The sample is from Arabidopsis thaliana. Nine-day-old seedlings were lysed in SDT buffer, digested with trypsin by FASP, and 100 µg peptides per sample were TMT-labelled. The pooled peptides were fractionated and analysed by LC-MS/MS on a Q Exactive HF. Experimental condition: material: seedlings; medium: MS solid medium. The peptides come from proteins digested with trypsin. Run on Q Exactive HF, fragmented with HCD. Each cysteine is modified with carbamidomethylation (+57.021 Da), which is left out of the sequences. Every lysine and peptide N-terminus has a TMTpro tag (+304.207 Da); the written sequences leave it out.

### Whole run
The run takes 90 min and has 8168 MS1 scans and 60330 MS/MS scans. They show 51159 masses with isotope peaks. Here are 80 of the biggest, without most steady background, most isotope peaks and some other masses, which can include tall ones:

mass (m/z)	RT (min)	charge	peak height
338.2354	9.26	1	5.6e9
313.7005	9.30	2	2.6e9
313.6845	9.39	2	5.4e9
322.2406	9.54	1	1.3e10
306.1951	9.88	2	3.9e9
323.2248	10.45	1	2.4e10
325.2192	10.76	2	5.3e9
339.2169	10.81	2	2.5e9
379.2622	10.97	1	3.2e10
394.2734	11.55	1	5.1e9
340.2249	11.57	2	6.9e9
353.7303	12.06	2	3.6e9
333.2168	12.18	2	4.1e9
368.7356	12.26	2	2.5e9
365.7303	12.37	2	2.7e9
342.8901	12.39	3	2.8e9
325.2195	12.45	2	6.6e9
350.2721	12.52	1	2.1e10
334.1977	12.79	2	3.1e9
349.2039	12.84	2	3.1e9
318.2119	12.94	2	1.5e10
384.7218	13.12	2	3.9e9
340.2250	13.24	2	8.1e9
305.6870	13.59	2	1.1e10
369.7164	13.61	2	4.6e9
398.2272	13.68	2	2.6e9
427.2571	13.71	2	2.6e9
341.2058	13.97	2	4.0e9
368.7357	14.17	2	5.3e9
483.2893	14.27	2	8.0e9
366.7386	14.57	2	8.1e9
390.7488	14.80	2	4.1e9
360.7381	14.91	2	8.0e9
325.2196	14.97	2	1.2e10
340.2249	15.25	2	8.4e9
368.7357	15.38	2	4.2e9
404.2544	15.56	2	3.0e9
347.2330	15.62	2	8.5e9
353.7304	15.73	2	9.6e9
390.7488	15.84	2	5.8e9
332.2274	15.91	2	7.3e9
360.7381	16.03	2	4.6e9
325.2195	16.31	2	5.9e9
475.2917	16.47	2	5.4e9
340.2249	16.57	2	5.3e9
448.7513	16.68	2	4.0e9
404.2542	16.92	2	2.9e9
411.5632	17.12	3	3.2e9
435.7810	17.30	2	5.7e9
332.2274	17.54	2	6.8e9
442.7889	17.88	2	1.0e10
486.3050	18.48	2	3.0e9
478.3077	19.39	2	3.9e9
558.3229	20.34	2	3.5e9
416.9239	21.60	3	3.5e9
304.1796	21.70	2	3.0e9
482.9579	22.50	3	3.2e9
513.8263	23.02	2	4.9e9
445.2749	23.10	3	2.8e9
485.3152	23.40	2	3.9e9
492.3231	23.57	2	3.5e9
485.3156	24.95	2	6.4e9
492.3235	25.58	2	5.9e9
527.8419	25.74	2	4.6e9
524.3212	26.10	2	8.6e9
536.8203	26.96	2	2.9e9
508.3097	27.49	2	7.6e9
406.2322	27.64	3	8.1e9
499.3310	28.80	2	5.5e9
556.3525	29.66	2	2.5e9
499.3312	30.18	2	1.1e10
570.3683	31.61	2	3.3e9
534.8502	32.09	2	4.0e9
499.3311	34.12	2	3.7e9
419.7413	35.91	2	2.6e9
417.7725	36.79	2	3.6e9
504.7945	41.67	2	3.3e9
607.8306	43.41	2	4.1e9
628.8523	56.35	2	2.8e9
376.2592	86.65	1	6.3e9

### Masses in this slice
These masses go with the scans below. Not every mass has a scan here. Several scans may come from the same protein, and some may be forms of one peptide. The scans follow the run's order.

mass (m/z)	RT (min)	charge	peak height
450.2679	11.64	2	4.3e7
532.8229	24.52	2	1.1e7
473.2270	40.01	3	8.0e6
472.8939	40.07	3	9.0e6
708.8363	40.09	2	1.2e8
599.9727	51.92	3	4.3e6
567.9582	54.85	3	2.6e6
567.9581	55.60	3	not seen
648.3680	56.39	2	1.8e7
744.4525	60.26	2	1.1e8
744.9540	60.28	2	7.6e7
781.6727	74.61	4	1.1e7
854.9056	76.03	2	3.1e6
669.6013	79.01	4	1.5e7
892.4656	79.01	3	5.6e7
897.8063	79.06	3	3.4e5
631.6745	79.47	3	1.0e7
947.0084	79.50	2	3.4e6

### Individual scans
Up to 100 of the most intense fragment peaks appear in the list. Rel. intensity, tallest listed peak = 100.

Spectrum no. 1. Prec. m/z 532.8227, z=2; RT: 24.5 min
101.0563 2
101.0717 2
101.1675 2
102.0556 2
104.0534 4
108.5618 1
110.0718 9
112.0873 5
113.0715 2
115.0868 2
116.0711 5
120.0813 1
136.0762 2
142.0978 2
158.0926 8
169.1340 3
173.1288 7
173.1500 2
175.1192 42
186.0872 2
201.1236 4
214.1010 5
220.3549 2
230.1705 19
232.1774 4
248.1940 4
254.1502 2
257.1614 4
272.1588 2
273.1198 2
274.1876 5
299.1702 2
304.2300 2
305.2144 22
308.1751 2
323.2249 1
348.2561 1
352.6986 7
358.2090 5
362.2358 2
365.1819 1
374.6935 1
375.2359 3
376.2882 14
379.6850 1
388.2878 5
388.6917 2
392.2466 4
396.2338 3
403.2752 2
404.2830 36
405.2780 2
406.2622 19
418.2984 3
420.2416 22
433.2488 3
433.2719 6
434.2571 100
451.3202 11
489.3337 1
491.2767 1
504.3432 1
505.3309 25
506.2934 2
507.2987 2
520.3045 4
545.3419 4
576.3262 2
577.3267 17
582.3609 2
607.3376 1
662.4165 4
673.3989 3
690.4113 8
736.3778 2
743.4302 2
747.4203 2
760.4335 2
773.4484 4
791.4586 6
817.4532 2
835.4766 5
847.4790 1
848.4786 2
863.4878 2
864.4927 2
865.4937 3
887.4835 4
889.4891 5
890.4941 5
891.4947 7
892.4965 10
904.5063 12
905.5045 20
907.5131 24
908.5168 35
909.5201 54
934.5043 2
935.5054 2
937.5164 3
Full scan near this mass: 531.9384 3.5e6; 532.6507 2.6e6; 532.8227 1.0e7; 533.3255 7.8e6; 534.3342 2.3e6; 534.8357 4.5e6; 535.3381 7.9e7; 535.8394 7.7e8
Labelled peaks: 175.1192 [y1 +R], 274.1876 [y2 +V], 375.2359 [y3 +T], 545.3419 [y5 +GI], 673.3989 [y6 +Q], 392.2466 [b1 +S], 520.3045 [b2 +Q], 577.3267 [b3 +G], 690.4113 [b4 +I], 791.4586 [b5 +T], 158.0926 [y1-NH3], 257.1614 [y2-NH3], 358.2090 [y3-NH3], 773.4484 [b5-H2O], 662.4165 [a4], 101.0717 [Imm-Q], 112.0873 [Imm-R-NH3], 305.2144 [tag ion]
Peptide call: SQGITVR (99%)
From: Glutamate--glyoxylate aminotransferase 1 (GGAT1, Q9LR30) (or a close relative)

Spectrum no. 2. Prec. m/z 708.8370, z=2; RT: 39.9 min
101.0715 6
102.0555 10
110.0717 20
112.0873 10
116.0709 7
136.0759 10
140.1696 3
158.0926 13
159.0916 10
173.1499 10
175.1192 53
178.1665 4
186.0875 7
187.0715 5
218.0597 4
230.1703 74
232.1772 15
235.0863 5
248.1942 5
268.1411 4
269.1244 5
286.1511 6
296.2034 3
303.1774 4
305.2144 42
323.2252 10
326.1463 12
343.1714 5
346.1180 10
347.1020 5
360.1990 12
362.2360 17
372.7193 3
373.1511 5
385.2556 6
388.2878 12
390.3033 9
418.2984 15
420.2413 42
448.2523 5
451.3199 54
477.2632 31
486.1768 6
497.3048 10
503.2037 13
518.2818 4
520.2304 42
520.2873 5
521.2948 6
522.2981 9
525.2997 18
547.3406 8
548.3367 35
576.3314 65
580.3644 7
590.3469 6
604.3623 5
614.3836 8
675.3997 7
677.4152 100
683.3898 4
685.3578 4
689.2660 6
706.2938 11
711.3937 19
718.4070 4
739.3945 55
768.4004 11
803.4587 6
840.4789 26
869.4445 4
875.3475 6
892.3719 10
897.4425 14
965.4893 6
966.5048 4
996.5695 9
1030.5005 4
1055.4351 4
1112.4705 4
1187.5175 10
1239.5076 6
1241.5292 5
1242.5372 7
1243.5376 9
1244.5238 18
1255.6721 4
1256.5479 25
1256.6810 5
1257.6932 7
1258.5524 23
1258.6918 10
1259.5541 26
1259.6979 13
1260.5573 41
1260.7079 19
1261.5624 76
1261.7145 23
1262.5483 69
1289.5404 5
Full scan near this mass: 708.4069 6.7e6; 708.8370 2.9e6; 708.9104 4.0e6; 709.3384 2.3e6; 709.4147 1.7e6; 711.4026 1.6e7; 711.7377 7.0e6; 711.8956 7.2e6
Labelled peaks: 175.1192 [y1 +R], 303.1774 [y2 +Q], 360.1990 [y3 +G], 520.2304 [y4 +C], 706.2938 [y6 +GE], 892.3719 [y7 +W], 1055.4351 [y8 +Y], 362.2360 [b1 +G], 525.2997 [b2 +Y], 768.4004 [b4 +WG], 897.4425 [b5 +E], 158.0926 [y1-NH3], 286.1511 [y2-NH3], 343.1714 [y3-NH3], 503.2037 [y4-NH3], 689.2660 [y6-NH3], 875.3475 [y7-NH3], 497.3048 [a2], 683.3898 [a3], 869.4445 [a5], 101.0715 [Imm-Q], 102.0555 [Imm-E], 112.0873 [Imm-R-NH3], 136.0759 [Imm-Y], 159.0916 [Imm-W], 305.2144 [tag ion]
Peptide call: GYWGECGQR (99%)
From: Glutamate--glyoxylate aminotransferase 1 (GGAT1, Q9LR30) (or a close relative)
Likely interfering peptide: DGVYPEK (2+, m/z 708.41): 451.3199 [y1], 477.2632 [b2], 576.3314 [b3], 580.3644 [y2], 677.4152 [y3], 739.3945 [b4], 840.4789 [y4], 965.4893 [b6], 996.5695 [y6]

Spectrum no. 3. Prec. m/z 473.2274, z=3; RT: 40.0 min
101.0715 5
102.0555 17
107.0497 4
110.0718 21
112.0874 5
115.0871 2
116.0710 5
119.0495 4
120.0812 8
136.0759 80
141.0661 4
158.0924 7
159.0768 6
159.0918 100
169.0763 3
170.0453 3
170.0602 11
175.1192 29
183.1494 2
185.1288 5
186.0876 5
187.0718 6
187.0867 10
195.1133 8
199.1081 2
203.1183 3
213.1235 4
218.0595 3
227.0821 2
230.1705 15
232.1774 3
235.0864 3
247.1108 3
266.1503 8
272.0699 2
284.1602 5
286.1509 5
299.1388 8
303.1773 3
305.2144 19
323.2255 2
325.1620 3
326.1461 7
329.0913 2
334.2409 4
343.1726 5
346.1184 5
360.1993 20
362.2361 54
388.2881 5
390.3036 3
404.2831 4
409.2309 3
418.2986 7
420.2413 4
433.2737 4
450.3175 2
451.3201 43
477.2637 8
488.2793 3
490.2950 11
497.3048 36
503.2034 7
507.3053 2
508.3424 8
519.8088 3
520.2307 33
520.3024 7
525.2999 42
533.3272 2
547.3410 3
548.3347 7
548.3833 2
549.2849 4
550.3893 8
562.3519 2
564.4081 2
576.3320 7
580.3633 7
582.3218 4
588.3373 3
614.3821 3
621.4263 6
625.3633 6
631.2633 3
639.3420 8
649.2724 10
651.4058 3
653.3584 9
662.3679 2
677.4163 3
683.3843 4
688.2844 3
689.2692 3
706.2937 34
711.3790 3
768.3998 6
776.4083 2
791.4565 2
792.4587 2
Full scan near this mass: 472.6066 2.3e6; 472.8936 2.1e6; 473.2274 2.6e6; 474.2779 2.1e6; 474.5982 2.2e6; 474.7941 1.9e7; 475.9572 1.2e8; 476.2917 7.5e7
Labelled peaks: 175.1192 [y1 +R], 303.1773 [y2 +Q], 360.1993 [y3 +G], 520.2307 [y4 +C], 649.2724 [y5 +E], 706.2937 [y6 +G], 362.2361 [b1 +G], 525.2999 [b2 +Y], 711.3790 [b3 +W], 768.3998 [b4 +G], 158.0924 [y1-NH3], 286.1509 [y2-NH3], 343.1726 [y3-NH3], 503.2034 [y4-NH3], 631.2633 [y5-H2O], 688.2844 [y6-H2O], 689.2692 [y6-NH3], 334.2409 [a1], 497.3048 [a2], 683.3843 [a3], 159.0768 [int(GE-CO)], 186.0876 [int(GQ)], 187.0718 [int(GE)], 218.0595 [int(CG)], 346.1184 [int(CGQ)], 101.0715 [Imm-Q], 102.0555 [Imm-E], 112.0874 [Imm-R-NH3], 136.0759 [Imm-Y], 159.0918 [Imm-W], 305.2144 [tag ion]
Peptide call: GYWGECGQR isolated at M+1 (99%)
From: Glutamate--glyoxylate aminotransferase 1 (GGAT1, Q9LR30) (or a close relative)

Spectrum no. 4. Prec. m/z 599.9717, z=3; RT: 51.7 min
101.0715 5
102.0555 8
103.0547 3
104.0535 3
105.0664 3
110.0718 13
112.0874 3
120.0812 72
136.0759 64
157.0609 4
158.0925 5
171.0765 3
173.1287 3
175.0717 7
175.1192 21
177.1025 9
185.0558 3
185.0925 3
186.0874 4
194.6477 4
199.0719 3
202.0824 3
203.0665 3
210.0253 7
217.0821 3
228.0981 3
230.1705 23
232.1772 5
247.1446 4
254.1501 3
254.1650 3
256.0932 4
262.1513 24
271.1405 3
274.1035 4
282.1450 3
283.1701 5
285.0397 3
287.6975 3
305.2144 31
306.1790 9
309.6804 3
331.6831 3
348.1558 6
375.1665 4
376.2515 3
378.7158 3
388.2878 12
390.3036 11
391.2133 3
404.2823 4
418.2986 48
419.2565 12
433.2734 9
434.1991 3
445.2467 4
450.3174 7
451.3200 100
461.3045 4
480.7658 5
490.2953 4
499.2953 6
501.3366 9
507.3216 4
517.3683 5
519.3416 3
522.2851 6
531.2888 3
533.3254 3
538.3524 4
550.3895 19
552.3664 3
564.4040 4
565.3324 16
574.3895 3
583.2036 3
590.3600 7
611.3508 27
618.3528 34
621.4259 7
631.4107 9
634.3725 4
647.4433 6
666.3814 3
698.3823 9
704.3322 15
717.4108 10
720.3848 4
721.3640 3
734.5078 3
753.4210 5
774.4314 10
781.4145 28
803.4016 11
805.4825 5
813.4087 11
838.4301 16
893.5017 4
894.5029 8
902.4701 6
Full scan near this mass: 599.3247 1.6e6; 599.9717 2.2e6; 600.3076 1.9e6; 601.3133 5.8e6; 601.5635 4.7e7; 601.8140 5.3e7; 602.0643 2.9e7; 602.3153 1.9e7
Labelled peaks: 451.3200 [y1 +K], 611.3508 [y2 +C], 306.1790 [y2^2], 698.3823 [y3 +S], 813.4087 [y4 +N(+0.98)], 418.2986 [b1 +L], 565.3324 [b2 +M(+15.99)], 666.3814 [b3 +T], 781.4145 [b4 +D], 838.4301 [b5 +G], 501.3366 [b2-CH4SO], 717.4108 [b4-CH4SO], 774.4314 [b5-CH4SO], 390.3036 [a1], 256.0932 [int(TDG-H2O)], 274.1035 [int(TDG)], 104.0535 [Imm-M], 120.0812 [Imm-F], 305.2144 [tag ion]
Peptide call: LM(+15.99)TDGFN(+0.98)SCK (90%)
From: Glutamate--glyoxylate aminotransferase 1 (GGAT1, Q9LR30)

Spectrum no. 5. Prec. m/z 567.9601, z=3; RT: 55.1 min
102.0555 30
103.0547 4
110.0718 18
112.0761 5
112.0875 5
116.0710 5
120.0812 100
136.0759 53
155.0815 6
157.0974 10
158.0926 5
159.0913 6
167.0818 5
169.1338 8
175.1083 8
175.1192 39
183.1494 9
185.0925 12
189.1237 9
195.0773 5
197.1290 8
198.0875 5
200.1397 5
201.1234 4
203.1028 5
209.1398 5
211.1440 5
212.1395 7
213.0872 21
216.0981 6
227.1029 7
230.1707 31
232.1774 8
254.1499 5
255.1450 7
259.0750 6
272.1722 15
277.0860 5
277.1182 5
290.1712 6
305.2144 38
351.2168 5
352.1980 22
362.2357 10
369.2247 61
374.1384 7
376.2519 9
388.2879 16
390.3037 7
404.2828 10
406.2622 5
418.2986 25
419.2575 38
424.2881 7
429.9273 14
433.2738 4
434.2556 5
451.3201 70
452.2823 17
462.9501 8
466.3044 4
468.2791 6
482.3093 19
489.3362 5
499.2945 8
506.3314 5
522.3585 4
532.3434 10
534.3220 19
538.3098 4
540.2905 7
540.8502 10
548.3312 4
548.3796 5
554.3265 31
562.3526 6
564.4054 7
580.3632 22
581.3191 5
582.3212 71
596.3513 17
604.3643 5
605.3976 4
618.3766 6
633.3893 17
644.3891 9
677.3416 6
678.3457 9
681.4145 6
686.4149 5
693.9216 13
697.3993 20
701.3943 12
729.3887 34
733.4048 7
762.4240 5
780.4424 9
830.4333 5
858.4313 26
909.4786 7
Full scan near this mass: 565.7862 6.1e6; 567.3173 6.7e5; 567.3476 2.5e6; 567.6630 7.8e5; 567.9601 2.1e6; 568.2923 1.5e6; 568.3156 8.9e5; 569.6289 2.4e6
Labelled peaks: 175.1192 [y1 +R], 272.1722 [y2 +P], 369.2247 [y3 +P], 482.3093 [y4 +L], 596.3513 [y5 +N], 697.3993 [y6 +T], 362.2357 [b1 +G], 419.2575 [b2 +G], 582.3212 [b3 +Y], 729.3887 [b4 +F], 858.4313 [b5 +E], 158.0926 [y1-NH3], 255.1450 [y2-NH3], 351.2168 [y3-H2O], 352.1980 [y3-NH3], 909.4786 [y8-CH4SO], 554.3265 [a3], 701.3943 [a4], 830.4333 [a5], 183.1494 [int(LP-CO)], 198.0875 [int(TN-H2O)], 211.1440 [int(LP)], 216.0981 [int(TN)], 259.0750 [int(EM(+15.99)-H2O)], 277.0860 [int(EM(+15.99))], 277.1182 [int(FE)], 102.0555 [Imm-E], 112.0875 [Imm-R-NH3], 120.0812 [Imm-F], 136.0759 [Imm-Y], 305.2144 [tag ion]
Peptide call: GGYFEM(+15.99)TNLPPR (60%); or GGYFEM(+15.99)TNIPPR (35%)
The sequence fits with Ile and with Leu.
From: Glutamate--glyoxylate aminotransferase 1 (GGAT1, Q9LR30) (or a close relative)

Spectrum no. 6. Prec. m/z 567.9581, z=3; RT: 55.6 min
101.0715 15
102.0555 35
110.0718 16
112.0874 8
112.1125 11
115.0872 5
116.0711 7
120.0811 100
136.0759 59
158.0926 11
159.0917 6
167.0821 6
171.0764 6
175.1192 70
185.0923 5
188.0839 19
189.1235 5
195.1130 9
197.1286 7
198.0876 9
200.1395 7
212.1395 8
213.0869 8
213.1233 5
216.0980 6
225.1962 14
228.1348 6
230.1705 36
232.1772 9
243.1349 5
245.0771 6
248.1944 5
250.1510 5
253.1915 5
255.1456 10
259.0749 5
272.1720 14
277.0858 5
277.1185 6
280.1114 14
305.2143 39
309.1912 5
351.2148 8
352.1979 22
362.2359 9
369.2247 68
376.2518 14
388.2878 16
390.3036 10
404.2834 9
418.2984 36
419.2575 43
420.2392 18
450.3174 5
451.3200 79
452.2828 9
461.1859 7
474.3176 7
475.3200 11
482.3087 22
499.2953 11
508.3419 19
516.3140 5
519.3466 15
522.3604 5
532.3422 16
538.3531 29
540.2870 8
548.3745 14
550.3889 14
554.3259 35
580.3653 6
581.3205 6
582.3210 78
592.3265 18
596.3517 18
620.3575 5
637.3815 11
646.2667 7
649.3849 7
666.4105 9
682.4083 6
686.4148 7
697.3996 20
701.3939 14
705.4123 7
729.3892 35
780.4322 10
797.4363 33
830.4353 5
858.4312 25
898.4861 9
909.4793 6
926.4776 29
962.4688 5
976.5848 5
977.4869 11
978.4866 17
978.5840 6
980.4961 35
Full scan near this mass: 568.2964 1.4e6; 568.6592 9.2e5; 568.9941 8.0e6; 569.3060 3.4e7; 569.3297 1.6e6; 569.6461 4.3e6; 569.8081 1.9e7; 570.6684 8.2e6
Labelled peaks: 175.1192 [y1 +R], 272.1720 [y2 +P], 369.2247 [y3 +P], 482.3087 [y4 +L], 596.3517 [y5 +N], 697.3996 [y6 +T], 362.2359 [b1 +G], 419.2575 [b2 +G], 582.3210 [b3 +Y], 729.3892 [b4 +F], 858.4312 [b5 +E], 158.0926 [y1-NH3], 255.1456 [y2-NH3], 351.2148 [y3-H2O], 352.1979 [y3-NH3], 780.4322 [y7-CH4SO], 909.4793 [y8-CH4SO], 554.3259 [a3], 701.3939 [a4], 830.4353 [a5], 102.0555 [Imm-E], 112.0874 [Imm-R-NH3], 120.0811 [Imm-F], 136.0759 [Imm-Y], 305.2143 [tag ion]
Peptide call: GGYFEM(+15.99)TNLPPR (60%); or GGYFEM(+15.99)TNIPPR (35%)
The sequence fits with Ile and with Leu.
From: Glutamate--glyoxylate aminotransferase 1 (GGAT1, Q9LR30) (or a close relative)

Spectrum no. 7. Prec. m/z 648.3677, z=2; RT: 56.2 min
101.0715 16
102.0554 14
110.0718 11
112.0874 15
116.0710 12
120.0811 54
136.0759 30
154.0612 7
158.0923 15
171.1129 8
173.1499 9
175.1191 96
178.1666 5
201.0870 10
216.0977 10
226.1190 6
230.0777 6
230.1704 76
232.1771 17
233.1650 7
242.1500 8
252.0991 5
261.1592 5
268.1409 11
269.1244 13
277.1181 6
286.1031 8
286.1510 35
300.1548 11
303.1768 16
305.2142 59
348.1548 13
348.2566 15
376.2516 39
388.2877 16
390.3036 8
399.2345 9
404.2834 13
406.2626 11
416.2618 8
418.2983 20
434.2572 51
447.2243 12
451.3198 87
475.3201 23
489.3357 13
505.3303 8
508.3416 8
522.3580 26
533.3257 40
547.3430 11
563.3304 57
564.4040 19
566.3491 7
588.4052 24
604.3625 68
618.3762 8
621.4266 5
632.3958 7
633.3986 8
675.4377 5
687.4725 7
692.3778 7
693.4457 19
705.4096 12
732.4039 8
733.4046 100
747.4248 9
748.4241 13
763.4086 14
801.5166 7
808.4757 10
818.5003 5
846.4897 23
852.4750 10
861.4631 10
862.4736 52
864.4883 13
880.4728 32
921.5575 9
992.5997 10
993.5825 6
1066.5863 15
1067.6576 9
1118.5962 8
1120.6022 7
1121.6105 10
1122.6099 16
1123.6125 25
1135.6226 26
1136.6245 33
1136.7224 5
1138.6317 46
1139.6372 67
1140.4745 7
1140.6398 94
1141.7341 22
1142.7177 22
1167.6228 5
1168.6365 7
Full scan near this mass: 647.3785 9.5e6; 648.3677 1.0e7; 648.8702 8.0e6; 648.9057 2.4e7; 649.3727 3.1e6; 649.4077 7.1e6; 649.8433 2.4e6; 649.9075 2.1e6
Labelled peaks: 175.1191 [y1 +R], 303.1768 [y2 +Q], 416.2618 [y3 +I], 563.3304 [y4 +F], 692.3778 [y5 +E], 763.4086 [y6 +A], 862.4736 [y7 +V], 434.2572 [b1 +E], 533.3257 [b2 +V], 604.3625 [b3 +A], 733.4046 [b4 +E], 880.4728 [b5 +F], 1121.6105 [b7 +IQ], 158.0923 [y1-NH3], 286.1510 [y2-NH3], 399.2345 [y3-NH3], 406.2626 [a1], 505.3303 [a2], 705.4096 [a4], 852.4750 [a5], 300.1548 [int(VAE)], 348.1548 [int(AEF)], 447.2243 [int(VAEF)], 101.0715 [Imm-Q], 102.0554 [Imm-E], 112.0874 [Imm-R-NH3], 120.0811 [Imm-F], 305.2142 [tag ion]
Peptide call: EVAEFIQR (99%)
From: Glutamate--glyoxylate aminotransferase 1 (GGAT1, Q9LR30)

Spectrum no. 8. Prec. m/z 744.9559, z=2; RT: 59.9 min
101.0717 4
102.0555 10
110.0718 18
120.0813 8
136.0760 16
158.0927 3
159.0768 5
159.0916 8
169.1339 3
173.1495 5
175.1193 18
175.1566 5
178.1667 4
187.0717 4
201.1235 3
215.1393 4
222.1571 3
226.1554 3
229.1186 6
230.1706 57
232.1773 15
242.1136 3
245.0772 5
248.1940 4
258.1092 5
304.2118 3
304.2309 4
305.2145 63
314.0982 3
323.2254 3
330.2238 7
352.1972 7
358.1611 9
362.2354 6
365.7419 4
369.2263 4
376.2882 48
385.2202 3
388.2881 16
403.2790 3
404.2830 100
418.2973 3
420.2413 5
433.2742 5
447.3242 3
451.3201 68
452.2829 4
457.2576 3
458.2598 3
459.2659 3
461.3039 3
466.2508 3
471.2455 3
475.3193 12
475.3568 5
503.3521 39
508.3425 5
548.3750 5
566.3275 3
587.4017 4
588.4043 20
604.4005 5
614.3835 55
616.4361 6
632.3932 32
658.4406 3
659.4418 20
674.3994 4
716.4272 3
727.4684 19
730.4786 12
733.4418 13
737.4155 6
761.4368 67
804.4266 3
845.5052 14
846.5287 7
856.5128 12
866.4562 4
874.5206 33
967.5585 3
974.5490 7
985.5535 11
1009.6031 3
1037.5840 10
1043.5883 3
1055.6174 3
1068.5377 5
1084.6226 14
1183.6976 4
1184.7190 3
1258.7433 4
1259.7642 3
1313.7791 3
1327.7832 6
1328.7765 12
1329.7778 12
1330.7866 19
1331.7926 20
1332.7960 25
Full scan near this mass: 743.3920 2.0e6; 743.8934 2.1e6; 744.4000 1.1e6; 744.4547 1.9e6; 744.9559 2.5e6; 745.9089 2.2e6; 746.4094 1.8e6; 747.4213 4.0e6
Labelled peaks: 451.3201 [y1 +K], 614.3835 [y2 +Y], 727.4684 [y3 +I], 856.5128 [y4 +E], 985.5535 [y5 +E], 1084.6226 [y6 +V], 404.2830 [b1 +V], 503.3521 [b2 +V], 632.3932 [b3 +E], 761.4368 [b4 +E], 874.5206 [b5 +I], 1037.5840 [b6 +Y], 420.2413 [y4-NH3^2], 376.2882 [a1], 475.3568 [a2], 604.4005 [a3], 733.4418 [a4], 846.5287 [a5], 201.1235 [int(VE-CO)], 229.1186 [int(VE)], 358.1611 [int(VEE)], 471.2455 [int(VEEI)], 102.0555 [Imm-E], 136.0760 [Imm-Y], 305.2145 [tag ion]
Peptide call: VVEEIYK isolated at M+1 (98%)
From: Glutamate--glyoxylate aminotransferase 1 (GGAT1, Q9LR30)

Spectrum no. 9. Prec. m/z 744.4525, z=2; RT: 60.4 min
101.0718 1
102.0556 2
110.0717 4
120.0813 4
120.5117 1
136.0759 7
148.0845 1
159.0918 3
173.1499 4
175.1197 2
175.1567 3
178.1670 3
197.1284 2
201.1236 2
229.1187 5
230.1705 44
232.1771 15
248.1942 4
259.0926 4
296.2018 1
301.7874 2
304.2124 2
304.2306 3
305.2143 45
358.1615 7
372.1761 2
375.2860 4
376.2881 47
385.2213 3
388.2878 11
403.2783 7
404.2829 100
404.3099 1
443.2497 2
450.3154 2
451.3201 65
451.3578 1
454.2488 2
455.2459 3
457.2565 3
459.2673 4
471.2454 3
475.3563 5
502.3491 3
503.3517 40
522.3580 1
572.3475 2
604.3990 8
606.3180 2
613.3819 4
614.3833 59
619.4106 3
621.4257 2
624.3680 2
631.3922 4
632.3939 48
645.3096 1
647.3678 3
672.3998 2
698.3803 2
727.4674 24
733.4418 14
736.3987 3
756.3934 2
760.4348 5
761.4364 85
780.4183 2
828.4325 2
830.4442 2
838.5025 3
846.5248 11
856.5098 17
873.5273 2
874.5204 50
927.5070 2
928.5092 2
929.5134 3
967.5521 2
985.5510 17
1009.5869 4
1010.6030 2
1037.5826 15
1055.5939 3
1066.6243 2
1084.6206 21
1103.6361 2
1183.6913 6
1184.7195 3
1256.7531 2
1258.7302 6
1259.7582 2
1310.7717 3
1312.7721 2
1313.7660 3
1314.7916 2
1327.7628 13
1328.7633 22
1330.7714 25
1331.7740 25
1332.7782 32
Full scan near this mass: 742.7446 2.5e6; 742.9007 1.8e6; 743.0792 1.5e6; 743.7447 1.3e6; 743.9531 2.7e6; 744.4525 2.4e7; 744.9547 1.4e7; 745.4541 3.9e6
Labelled peaks: 451.3201 [y1 +K], 614.3833 [y2 +Y], 727.4674 [y3 +I], 856.5098 [y4 +E], 985.5510 [y5 +E], 1084.6206 [y6 +V], 404.2829 [b1 +V], 503.3517 [b2 +V], 632.3939 [b3 +E], 761.4364 [b4 +E], 874.5204 [b5 +I], 1037.5826 [b6 +Y], 838.5025 [y4-H2O], 376.2881 [a1], 475.3563 [a2], 604.3990 [a3], 733.4418 [a4], 846.5248 [a5], 1009.5869 [a6], 201.1236 [int(VE-CO)], 229.1187 [int(VE)], 259.0926 [int(EE)], 358.1615 [int(VEE)], 372.1761 [int(EEI)], 471.2454 [int(VEEI)], 102.0556 [Imm-E], 136.0759 [Imm-Y], 305.2143 [tag ion]
Peptide call: VVEEIYK (75%); or VVEELYK (25%)
The sequence fits with Ile and with Leu.
From: Glutamate--glyoxylate aminotransferase 1 (GGAT1, Q9LR30)

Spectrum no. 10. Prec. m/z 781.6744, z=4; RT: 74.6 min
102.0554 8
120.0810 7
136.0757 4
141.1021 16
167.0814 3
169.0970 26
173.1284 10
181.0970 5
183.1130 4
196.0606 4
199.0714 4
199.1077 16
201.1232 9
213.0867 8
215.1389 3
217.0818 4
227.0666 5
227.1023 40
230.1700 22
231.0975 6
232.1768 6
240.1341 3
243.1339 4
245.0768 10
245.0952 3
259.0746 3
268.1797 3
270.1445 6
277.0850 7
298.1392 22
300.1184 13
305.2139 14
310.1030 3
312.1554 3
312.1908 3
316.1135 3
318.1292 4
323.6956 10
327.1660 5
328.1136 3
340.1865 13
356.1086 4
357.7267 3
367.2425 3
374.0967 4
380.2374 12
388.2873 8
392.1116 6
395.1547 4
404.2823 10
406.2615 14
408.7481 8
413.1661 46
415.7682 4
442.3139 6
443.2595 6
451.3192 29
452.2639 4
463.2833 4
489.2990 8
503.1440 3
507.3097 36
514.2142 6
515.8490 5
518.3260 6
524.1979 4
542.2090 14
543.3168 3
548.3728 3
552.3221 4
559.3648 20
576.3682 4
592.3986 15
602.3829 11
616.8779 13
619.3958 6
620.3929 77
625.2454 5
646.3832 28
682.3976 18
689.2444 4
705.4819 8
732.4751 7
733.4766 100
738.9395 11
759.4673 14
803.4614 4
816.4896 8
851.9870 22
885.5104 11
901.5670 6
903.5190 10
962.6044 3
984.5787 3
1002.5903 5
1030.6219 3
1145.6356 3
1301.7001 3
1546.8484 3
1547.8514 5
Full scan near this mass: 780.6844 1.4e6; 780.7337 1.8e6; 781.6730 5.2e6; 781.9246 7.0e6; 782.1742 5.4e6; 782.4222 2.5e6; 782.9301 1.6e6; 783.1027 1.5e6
Labelled peaks: 451.3192 [y1 +K], 442.3139 [y2^2 +K], 515.8490 [y3^2 +F], 559.3648 [y4^2 +S], 616.8779 [y5^2 +D], 682.3976 [y6^2 +M], 738.9395 [y7^2 +I], 803.4614 [y8^2 +E], 851.9870 [y9^2 +P], 406.2615 [b1 +T], 507.3097 [b2 +T], 620.3929 [b3 +I], 733.4766 [b4 +L], 901.5670 [b6 +PA], 1145.6356 [b8 +ED], 489.2990 [b2-H2O], 602.3829 [b3-H2O], 592.3986 [a3], 705.4819 [a4], 298.1392 [int(PAE)], 316.1135 [int(AED)], 340.1865 [int(PEI)], 392.1116 [int(DEM(+15.99))], 413.1661 [int(PAED)], 542.2090 [int(PAEDE)], 689.2444 [int(PAEDEM(+15.99))], 102.0554 [Imm-E], 120.0810 [Imm-F], 305.2139 [tag ion]
Peptide call: TTILPAEDEM(+15.99)PEIMDSFKK (99%)
From: Glutamate--glyoxylate aminotransferase 1 (GGAT1, Q9LR30)

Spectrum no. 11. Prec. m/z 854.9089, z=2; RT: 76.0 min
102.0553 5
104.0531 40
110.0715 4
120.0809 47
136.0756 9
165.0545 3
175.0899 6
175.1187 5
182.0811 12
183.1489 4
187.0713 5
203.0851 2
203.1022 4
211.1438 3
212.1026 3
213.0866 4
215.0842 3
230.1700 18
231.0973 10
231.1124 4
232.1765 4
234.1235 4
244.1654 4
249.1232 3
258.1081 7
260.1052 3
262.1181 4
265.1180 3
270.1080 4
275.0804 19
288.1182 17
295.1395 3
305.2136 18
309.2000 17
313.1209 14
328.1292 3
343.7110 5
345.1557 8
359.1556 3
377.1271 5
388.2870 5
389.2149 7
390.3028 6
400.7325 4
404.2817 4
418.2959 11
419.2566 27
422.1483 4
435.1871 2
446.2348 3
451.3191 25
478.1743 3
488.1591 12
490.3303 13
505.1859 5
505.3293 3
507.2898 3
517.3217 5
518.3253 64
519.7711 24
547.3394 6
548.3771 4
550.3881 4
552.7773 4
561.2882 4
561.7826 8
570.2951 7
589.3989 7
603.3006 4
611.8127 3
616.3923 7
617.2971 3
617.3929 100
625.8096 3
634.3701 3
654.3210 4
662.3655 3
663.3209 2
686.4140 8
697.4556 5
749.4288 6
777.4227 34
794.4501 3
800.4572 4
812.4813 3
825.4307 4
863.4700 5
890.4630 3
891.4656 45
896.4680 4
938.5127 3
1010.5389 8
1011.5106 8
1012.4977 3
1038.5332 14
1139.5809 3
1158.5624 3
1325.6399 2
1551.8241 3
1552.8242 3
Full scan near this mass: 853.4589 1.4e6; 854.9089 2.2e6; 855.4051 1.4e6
Labelled peaks: 182.0811 [y1 +Y], 313.1209 [y2 +M], 419.2566 [b1 +N], 518.3253 [b2 +V], 617.3929 [b3 +V], 777.4227 [b4 +C], 891.4656 [b5 +N], 1038.5332 [b6 +F], 1139.5809 [b7 +T], 1325.6399 [b9 +EG], 490.3303 [a2], 589.3989 [a3], 749.4288 [a4], 863.4700 [a5], 1010.5389 [a6], 175.0899 [int(AM-CO)], 187.0713 [int(EG)], 203.0851 [int(AM)], 203.1022 [int(TE-CO)], 213.0866 [int(TE-H2O)], 231.0973 [int(TE)], 231.1124 [int(FT-H2O)], 234.1235 [int(NF-CO)], 249.1232 [int(FT)], 258.1081 [int(EGA)], 260.1052 [int(VC)], 262.1181 [int(NF)], 270.1080 [int(TEG-H2O)], 275.0804 [int(CN)], 288.1182 [int(TEG)], 359.1556 [int(TEGA)], 422.1483 [int(CNF)], 435.1871 [int(FTEG)], 102.0553 [Imm-E], 104.0531 [Imm-M], 120.0809 [Imm-F], 136.0756 [Imm-Y], 305.2136 [tag ion]
Peptide call: NVVCNFTEGAMY (99%)
From: Glutamate--glyoxylate aminotransferase 1 (GGAT1, Q9LR30) (or a close relative)

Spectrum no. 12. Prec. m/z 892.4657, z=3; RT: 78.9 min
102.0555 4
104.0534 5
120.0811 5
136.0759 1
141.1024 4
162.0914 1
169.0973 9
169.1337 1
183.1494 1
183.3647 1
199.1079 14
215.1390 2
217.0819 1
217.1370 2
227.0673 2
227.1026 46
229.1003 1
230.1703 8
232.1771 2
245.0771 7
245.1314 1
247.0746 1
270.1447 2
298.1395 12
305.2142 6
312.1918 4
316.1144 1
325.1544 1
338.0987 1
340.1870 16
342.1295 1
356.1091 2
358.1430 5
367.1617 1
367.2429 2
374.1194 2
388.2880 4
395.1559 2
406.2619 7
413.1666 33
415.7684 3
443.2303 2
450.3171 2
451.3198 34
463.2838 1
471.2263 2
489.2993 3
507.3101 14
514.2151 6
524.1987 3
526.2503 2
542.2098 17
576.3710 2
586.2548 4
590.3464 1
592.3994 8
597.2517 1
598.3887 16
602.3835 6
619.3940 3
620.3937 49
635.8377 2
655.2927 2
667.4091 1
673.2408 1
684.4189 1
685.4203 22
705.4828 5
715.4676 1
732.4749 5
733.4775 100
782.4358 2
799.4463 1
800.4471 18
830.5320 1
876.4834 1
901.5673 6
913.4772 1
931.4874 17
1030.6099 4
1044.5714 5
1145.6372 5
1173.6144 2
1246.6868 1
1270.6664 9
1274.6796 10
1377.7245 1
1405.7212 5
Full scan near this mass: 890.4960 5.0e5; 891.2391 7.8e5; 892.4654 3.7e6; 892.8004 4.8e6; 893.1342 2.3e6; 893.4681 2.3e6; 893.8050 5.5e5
Against scan 10, the neutral mass is about 448.29 Da lighter. Recurring here: that scan's b1, b2, b3, b4, b6, b8 and y1.
Labelled peaks: 451.3198 [y1 +K], 598.3887 [y2 +F], 685.4203 [y3 +S], 800.4471 [y4 +D], 931.4874 [y5 +M], 1044.5714 [y6 +I], 1173.6144 [y7 +E], 1270.6664 [y8 +P], 635.8377 [y8^2], 406.2619 [b1 +T], 507.3101 [b2 +T], 620.3937 [b3 +I], 733.4775 [b4 +L], 830.5320 [b5 +P], 901.5673 [b6 +A], 1030.6099 [b7 +E], 1145.6372 [b8 +D], 1274.6796 [b9 +E], 1405.7212 [b10 +M], 667.4091 [y3-H2O], 782.4358 [y4-H2O], 913.4772 [y5-H2O], 489.2993 [b2-H2O], 602.3835 [b3-H2O], 715.4676 [b4-H2O], 592.3994 [a3], 705.4828 [a4], 1246.6868 [a9], 1377.7245 [a10], 141.1024 [int(PA-CO)], 169.0973 [int(PA)], 199.1079 [int(PE-CO)], 215.1390 [int(TI)], 217.0819 [int(ED-CO)], 217.1370 [int(IM-CO)], 227.0673 [int(ED-H2O)], 227.1026 [int(PE)], 229.1003 [int(MP)], 245.0771 [int(ED)], 245.1314 [int(IM)], 247.0746 [int(MD)], 298.1395 [int(PAE)], 316.1144 [int(AED)], 340.1870 [int(PEI)], 356.1091 [int(EDE-H2O)], 358.1430 [int(EMP)], 374.1194 [int(EDE)], 413.1666 [int(PAED)], 471.2263 [int(MPEI)], 542.2098 [int(PAEDE)], 586.2548 [int(PEIMD)], 102.0555 [Imm-E], 104.0534 [Imm-M], 120.0811 [Imm-F], 305.2142 [tag ion]
Peptide call: TTILPAEDEMPEIMDSFK (99%)
From: Glutamate--glyoxylate aminotransferase 1 (GGAT1, Q9LR30)

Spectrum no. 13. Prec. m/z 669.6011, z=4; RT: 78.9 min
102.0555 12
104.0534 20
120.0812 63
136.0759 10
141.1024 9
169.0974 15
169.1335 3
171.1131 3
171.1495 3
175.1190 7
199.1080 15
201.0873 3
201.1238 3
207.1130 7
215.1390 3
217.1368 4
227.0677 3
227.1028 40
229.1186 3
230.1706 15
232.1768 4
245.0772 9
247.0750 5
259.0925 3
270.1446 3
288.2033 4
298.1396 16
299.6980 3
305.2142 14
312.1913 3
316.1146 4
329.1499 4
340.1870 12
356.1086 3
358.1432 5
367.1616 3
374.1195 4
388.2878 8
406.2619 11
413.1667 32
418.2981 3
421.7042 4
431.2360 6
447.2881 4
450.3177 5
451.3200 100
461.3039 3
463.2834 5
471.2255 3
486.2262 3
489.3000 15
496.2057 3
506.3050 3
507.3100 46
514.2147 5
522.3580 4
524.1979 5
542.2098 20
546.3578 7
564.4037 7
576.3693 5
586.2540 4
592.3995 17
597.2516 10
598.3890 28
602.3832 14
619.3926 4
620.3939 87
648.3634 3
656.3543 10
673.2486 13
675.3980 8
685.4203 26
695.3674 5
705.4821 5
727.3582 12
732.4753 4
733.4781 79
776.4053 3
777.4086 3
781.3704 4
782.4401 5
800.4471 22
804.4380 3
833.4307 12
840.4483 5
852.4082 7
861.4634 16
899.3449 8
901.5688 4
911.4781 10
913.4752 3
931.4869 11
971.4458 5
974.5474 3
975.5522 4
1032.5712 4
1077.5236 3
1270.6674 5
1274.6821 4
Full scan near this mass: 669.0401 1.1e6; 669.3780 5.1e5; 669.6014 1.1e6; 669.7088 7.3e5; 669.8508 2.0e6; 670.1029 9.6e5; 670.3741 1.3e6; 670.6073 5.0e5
Same neutral mass as scan 12, in a different charge state and at about the same time. The peaks in common include scan 12's b6, b9, y1, y2, y3, y4, y5 and y8.
Labelled peaks: 451.3200 [y1 +K], 598.3890 [y2 +F], 299.6980 [y2^2], 685.4203 [y3 +S], 800.4471 [y4 +D], 931.4869 [y5 +M], 1270.6674 [y8 +PEI], 406.2619 [b1 +T], 507.3100 [b2 +T], 620.3939 [b3 +I], 733.4781 [b4 +L], 901.5688 [b6 +PA], 1274.6821 [b9 +EDE], 782.4401 [y4-H2O], 913.4752 [y5-H2O], 489.3000 [b2-H2O], 602.3832 [b3-H2O], 592.3995 [a3], 705.4821 [a4], 141.1024 [int(PA-CO)], 169.0974 [int(PA)], 199.1080 [int(PE-CO)], 201.0873 [int(AE)], 215.1390 [int(TI)], 227.0677 [int(ED-H2O)], 227.1028 [int(PE)], 245.0772 [int(ED)], 247.0750 [int(MD)], 298.1396 [int(PAE)], 316.1146 [int(AED)], 340.1870 [int(PEI)], 356.1086 [int(EDE-H2O)], 358.1432 [int(EMP)], 374.1195 [int(EDE)], 413.1667 [int(PAED)], 471.2255 [int(MPEI)], 542.2098 [int(PAEDE)], 586.2540 [int(PEIMD)], 673.2486 [int(PAEDEM)], 102.0555 [Imm-E], 104.0534 [Imm-M], 120.0812 [Imm-F], 305.2142 [tag ion]
Peptide call: TTILPAEDEMPEIMDSFK (99%)
From: Glutamate--glyoxylate aminotransferase 1 (GGAT1, Q9LR30)

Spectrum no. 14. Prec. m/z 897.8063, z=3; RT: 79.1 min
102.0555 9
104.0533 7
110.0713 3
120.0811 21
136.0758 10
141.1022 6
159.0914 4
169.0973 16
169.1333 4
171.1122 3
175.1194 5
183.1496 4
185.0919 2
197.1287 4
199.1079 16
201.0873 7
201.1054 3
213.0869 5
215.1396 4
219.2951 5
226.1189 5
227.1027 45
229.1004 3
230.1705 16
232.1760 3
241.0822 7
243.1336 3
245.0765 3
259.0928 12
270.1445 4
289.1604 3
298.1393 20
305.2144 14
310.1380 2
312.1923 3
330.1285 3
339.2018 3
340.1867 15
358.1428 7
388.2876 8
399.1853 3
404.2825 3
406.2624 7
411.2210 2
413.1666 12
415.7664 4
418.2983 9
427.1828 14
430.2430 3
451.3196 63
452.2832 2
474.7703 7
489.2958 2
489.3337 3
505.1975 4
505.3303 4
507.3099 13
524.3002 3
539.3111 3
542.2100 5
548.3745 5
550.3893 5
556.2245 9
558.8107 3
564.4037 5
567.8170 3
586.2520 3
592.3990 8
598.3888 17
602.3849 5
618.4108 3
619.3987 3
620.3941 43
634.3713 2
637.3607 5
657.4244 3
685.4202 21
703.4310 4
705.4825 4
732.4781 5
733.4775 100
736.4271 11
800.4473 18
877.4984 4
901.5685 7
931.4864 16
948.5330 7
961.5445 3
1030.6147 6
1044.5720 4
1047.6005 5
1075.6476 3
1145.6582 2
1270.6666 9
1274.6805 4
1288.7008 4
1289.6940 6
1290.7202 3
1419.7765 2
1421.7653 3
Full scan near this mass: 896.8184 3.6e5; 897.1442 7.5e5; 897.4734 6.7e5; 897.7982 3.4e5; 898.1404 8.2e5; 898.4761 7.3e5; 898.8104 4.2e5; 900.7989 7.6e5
Against scan 13, the neutral mass is about 16.02 Da heavier. The peaks in common include that scan's b6, b9, y1, y2, y3, y4, y5 and y8.
Labelled peaks: 451.3196 [y1 +K], 598.3888 [y2 +F], 685.4202 [y3 +S], 800.4473 [y4 +D], 931.4864 [y5 +M], 1044.5720 [y6 +I], 1270.6666 [y8 +PE], 406.2624 [b1 +T], 507.3099 [b2 +T], 620.3941 [b3 +I], 733.4775 [b4 +L], 901.5685 [b6 +PA], 1030.6147 [b7 +E], 1274.6805 [b9 +DE], 489.2958 [b2-H2O], 602.3849 [b3-H2O], 592.3990 [a3], 705.4825 [a4], 141.1022 [int(PA-CO)], 169.0973 [int(PA)], 197.1287 [int(TI-H2O)], 199.1079 [int(PE-CO)], 201.0873 [int(AE)], 215.1396 [int(TI)], 227.1027 [int(PE)], 243.1336 [int(EI)], 245.0765 [int(ED)], 298.1393 [int(PAE)], 340.1867 [int(PEI)], 411.2210 [int(LPAE)], 413.1666 [int(PAED)], 542.2100 [int(PAEDE)], 586.2520 [int(PEIMD)], 102.0555 [Imm-E], 104.0533 [Imm-M], 120.0811 [Imm-F], 305.2144 [tag ion]
Peptide call: TTILPAEDEM(+15.99)PEIMDSFK (90%)
From: Glutamate--glyoxylate aminotransferase 1 (GGAT1, Q9LR30)

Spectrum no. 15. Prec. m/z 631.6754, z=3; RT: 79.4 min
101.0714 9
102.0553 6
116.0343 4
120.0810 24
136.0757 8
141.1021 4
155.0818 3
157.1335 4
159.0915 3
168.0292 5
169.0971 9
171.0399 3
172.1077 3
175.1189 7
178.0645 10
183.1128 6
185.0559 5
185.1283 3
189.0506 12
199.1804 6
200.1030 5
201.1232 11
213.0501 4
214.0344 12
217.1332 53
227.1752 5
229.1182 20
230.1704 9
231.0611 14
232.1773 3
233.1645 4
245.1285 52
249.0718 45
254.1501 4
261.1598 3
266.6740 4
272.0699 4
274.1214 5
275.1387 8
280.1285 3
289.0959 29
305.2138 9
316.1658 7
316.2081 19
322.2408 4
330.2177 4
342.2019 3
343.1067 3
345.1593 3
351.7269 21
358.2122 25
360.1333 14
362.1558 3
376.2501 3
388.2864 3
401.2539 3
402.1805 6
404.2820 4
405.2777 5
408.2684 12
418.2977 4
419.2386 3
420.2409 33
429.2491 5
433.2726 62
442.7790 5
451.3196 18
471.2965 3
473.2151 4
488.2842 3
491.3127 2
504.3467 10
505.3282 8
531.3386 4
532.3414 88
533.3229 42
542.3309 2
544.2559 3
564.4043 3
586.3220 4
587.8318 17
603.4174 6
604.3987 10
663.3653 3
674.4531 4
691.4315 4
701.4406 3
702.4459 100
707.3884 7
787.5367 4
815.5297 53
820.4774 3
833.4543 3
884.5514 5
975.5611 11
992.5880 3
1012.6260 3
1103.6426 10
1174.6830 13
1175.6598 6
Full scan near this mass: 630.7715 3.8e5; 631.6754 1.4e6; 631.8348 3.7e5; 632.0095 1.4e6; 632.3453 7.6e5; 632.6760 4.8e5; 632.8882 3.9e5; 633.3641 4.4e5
Labelled peaks: 249.0718 [y2 +DD], 362.1558 [y3 +L], 433.2726 [b1 +Q], 532.3414 [b2 +V], 702.4459 [b4 +VA], 815.5297 [b5 +L], 975.5611 [b6 +C], 116.0343 [y1-H2O], 231.0611 [y2-H2O], 405.2777 [a1], 504.3467 [a2], 603.4174 [a3], 674.4531 [a4], 787.5367 [a5], 316.1658 [int(APF)], 342.2019 [int(LLD)], 345.1593 [int(ALC)], 358.2122 [int(PFL)], 360.1333 [int(CQA)], 402.1805 [int(LCQ)], 429.2491 [int(APFL)], 471.2965 [int(PFLL)], 473.2151 [int(ALCQ)], 586.3220 [int(PFLLD)], 101.0714 [Imm-Q], 120.0810 [Imm-F], 305.2138 [tag ion]
Peptide call: QVVALCQAPFLLDD (99%)
From: Glutamate--glyoxylate aminotransferase 1 (GGAT1, Q9LR30)

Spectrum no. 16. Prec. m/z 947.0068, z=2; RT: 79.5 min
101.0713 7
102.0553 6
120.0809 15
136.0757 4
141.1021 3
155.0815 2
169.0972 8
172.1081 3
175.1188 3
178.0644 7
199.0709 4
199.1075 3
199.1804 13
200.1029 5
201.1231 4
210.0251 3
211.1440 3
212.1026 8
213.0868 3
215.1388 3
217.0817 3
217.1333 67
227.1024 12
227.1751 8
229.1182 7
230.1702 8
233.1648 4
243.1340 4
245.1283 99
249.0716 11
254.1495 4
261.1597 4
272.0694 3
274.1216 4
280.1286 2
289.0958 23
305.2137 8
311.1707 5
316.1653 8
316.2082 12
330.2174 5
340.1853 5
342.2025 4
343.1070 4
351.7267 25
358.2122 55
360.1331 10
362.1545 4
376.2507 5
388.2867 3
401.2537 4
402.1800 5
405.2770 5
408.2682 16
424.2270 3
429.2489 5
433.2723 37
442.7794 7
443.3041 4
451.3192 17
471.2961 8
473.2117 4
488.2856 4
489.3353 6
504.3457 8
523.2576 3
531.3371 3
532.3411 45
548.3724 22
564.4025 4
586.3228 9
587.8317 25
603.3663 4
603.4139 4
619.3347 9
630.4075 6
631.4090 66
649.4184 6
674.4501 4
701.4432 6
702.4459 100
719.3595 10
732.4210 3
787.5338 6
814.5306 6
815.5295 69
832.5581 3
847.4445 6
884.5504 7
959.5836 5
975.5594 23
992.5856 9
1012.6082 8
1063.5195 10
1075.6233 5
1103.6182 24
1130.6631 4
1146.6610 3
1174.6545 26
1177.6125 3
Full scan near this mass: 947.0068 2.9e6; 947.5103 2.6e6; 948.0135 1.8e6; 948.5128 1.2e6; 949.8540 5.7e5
Same neutral mass as scan 15, in a different charge state and at about the same time. The peaks in common include that scan's b1, b2, b4, b5, b6, y2 and y3.
Labelled peaks: 249.0716 [y2 +DD], 362.1545 [y3 +L], 719.3595 [y6 +PFL], 433.2723 [b1 +Q], 532.3411 [b2 +V], 631.4090 [b3 +V], 702.4459 [b4 +A], 815.5295 [b5 +L], 975.5594 [b6 +C], 1103.6182 [b7 +Q], 1174.6545 [b8 +A], 405.2770 [a1], 504.3457 [a2], 603.4139 [a3], 674.4501 [a4], 787.5338 [a5], 1075.6233 [a7], 1146.6610 [a8], 316.1653 [int(APF)], 342.2025 [int(LLD)], 358.2122 [int(PFL)], 360.1331 [int(CQA)], 402.1800 [int(LCQ)], 429.2489 [int(APFL)], 471.2961 [int(PFLL)], 586.3228 [int(PFLLD)], 101.0713 [Imm-Q], 120.0809 [Imm-F], 305.2137 [tag ion]
Peptide call: QVVALCQAPFLLDD (99%)
From: Glutamate--glyoxylate aminotransferase 1 (GGAT1, Q9LR30)

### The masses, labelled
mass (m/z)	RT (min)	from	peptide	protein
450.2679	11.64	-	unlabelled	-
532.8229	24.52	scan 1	SQGITVR	GGAT1 (or a close relative)
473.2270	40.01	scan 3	GYWGECGQR isolated at M+1	GGAT1 (or a close relative)
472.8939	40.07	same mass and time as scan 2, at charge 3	GYWGECGQR	GGAT1 (or a close relative)
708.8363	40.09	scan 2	GYWGECGQR	GGAT1 (or a close relative)
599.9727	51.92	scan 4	LM(+15.99)TDGFN(+0.98)SCK	GGAT1
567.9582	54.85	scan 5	GGYFEM(+15.99)TNLPPR (I or L uncertain)	GGAT1 (or a close relative)
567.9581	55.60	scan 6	GGYFEM(+15.99)TNLPPR (I or L uncertain)	GGAT1 (or a close relative)
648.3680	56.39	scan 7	EVAEFIQR	GGAT1
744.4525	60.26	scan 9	VVEEIYK (I or L uncertain)	GGAT1
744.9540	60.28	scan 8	VVEEIYK isolated at M+1	GGAT1
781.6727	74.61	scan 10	TTILPAEDEM(+15.99)PEIMDSFKK	GGAT1
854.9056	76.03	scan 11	NVVCNFTEGAMY	GGAT1 (or a close relative)
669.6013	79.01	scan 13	TTILPAEDEMPEIMDSFK	GGAT1
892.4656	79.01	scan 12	TTILPAEDEMPEIMDSFK	GGAT1
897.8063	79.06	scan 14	TTILPAEDEM(+15.99)PEIMDSFK	GGAT1
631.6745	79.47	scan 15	QVVALCQAPFLLDD	GGAT1
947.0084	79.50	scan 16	QVVALCQAPFLLDD	GGAT1

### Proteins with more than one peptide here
- Scans 1, 2, 3, 4, 5, 6, 7, 8, 9, 10, 11, 12, 13, 14, 15 and 16: 10 peptides of Glutamate--glyoxylate aminotransferase 1 (GGAT1, Q9LR30). These scans cover residues 61-74, 115-122, 206-212, 292-319, 369-390 and 445-463 of its 481 residues. 4 of the peptides could also come from a close relative.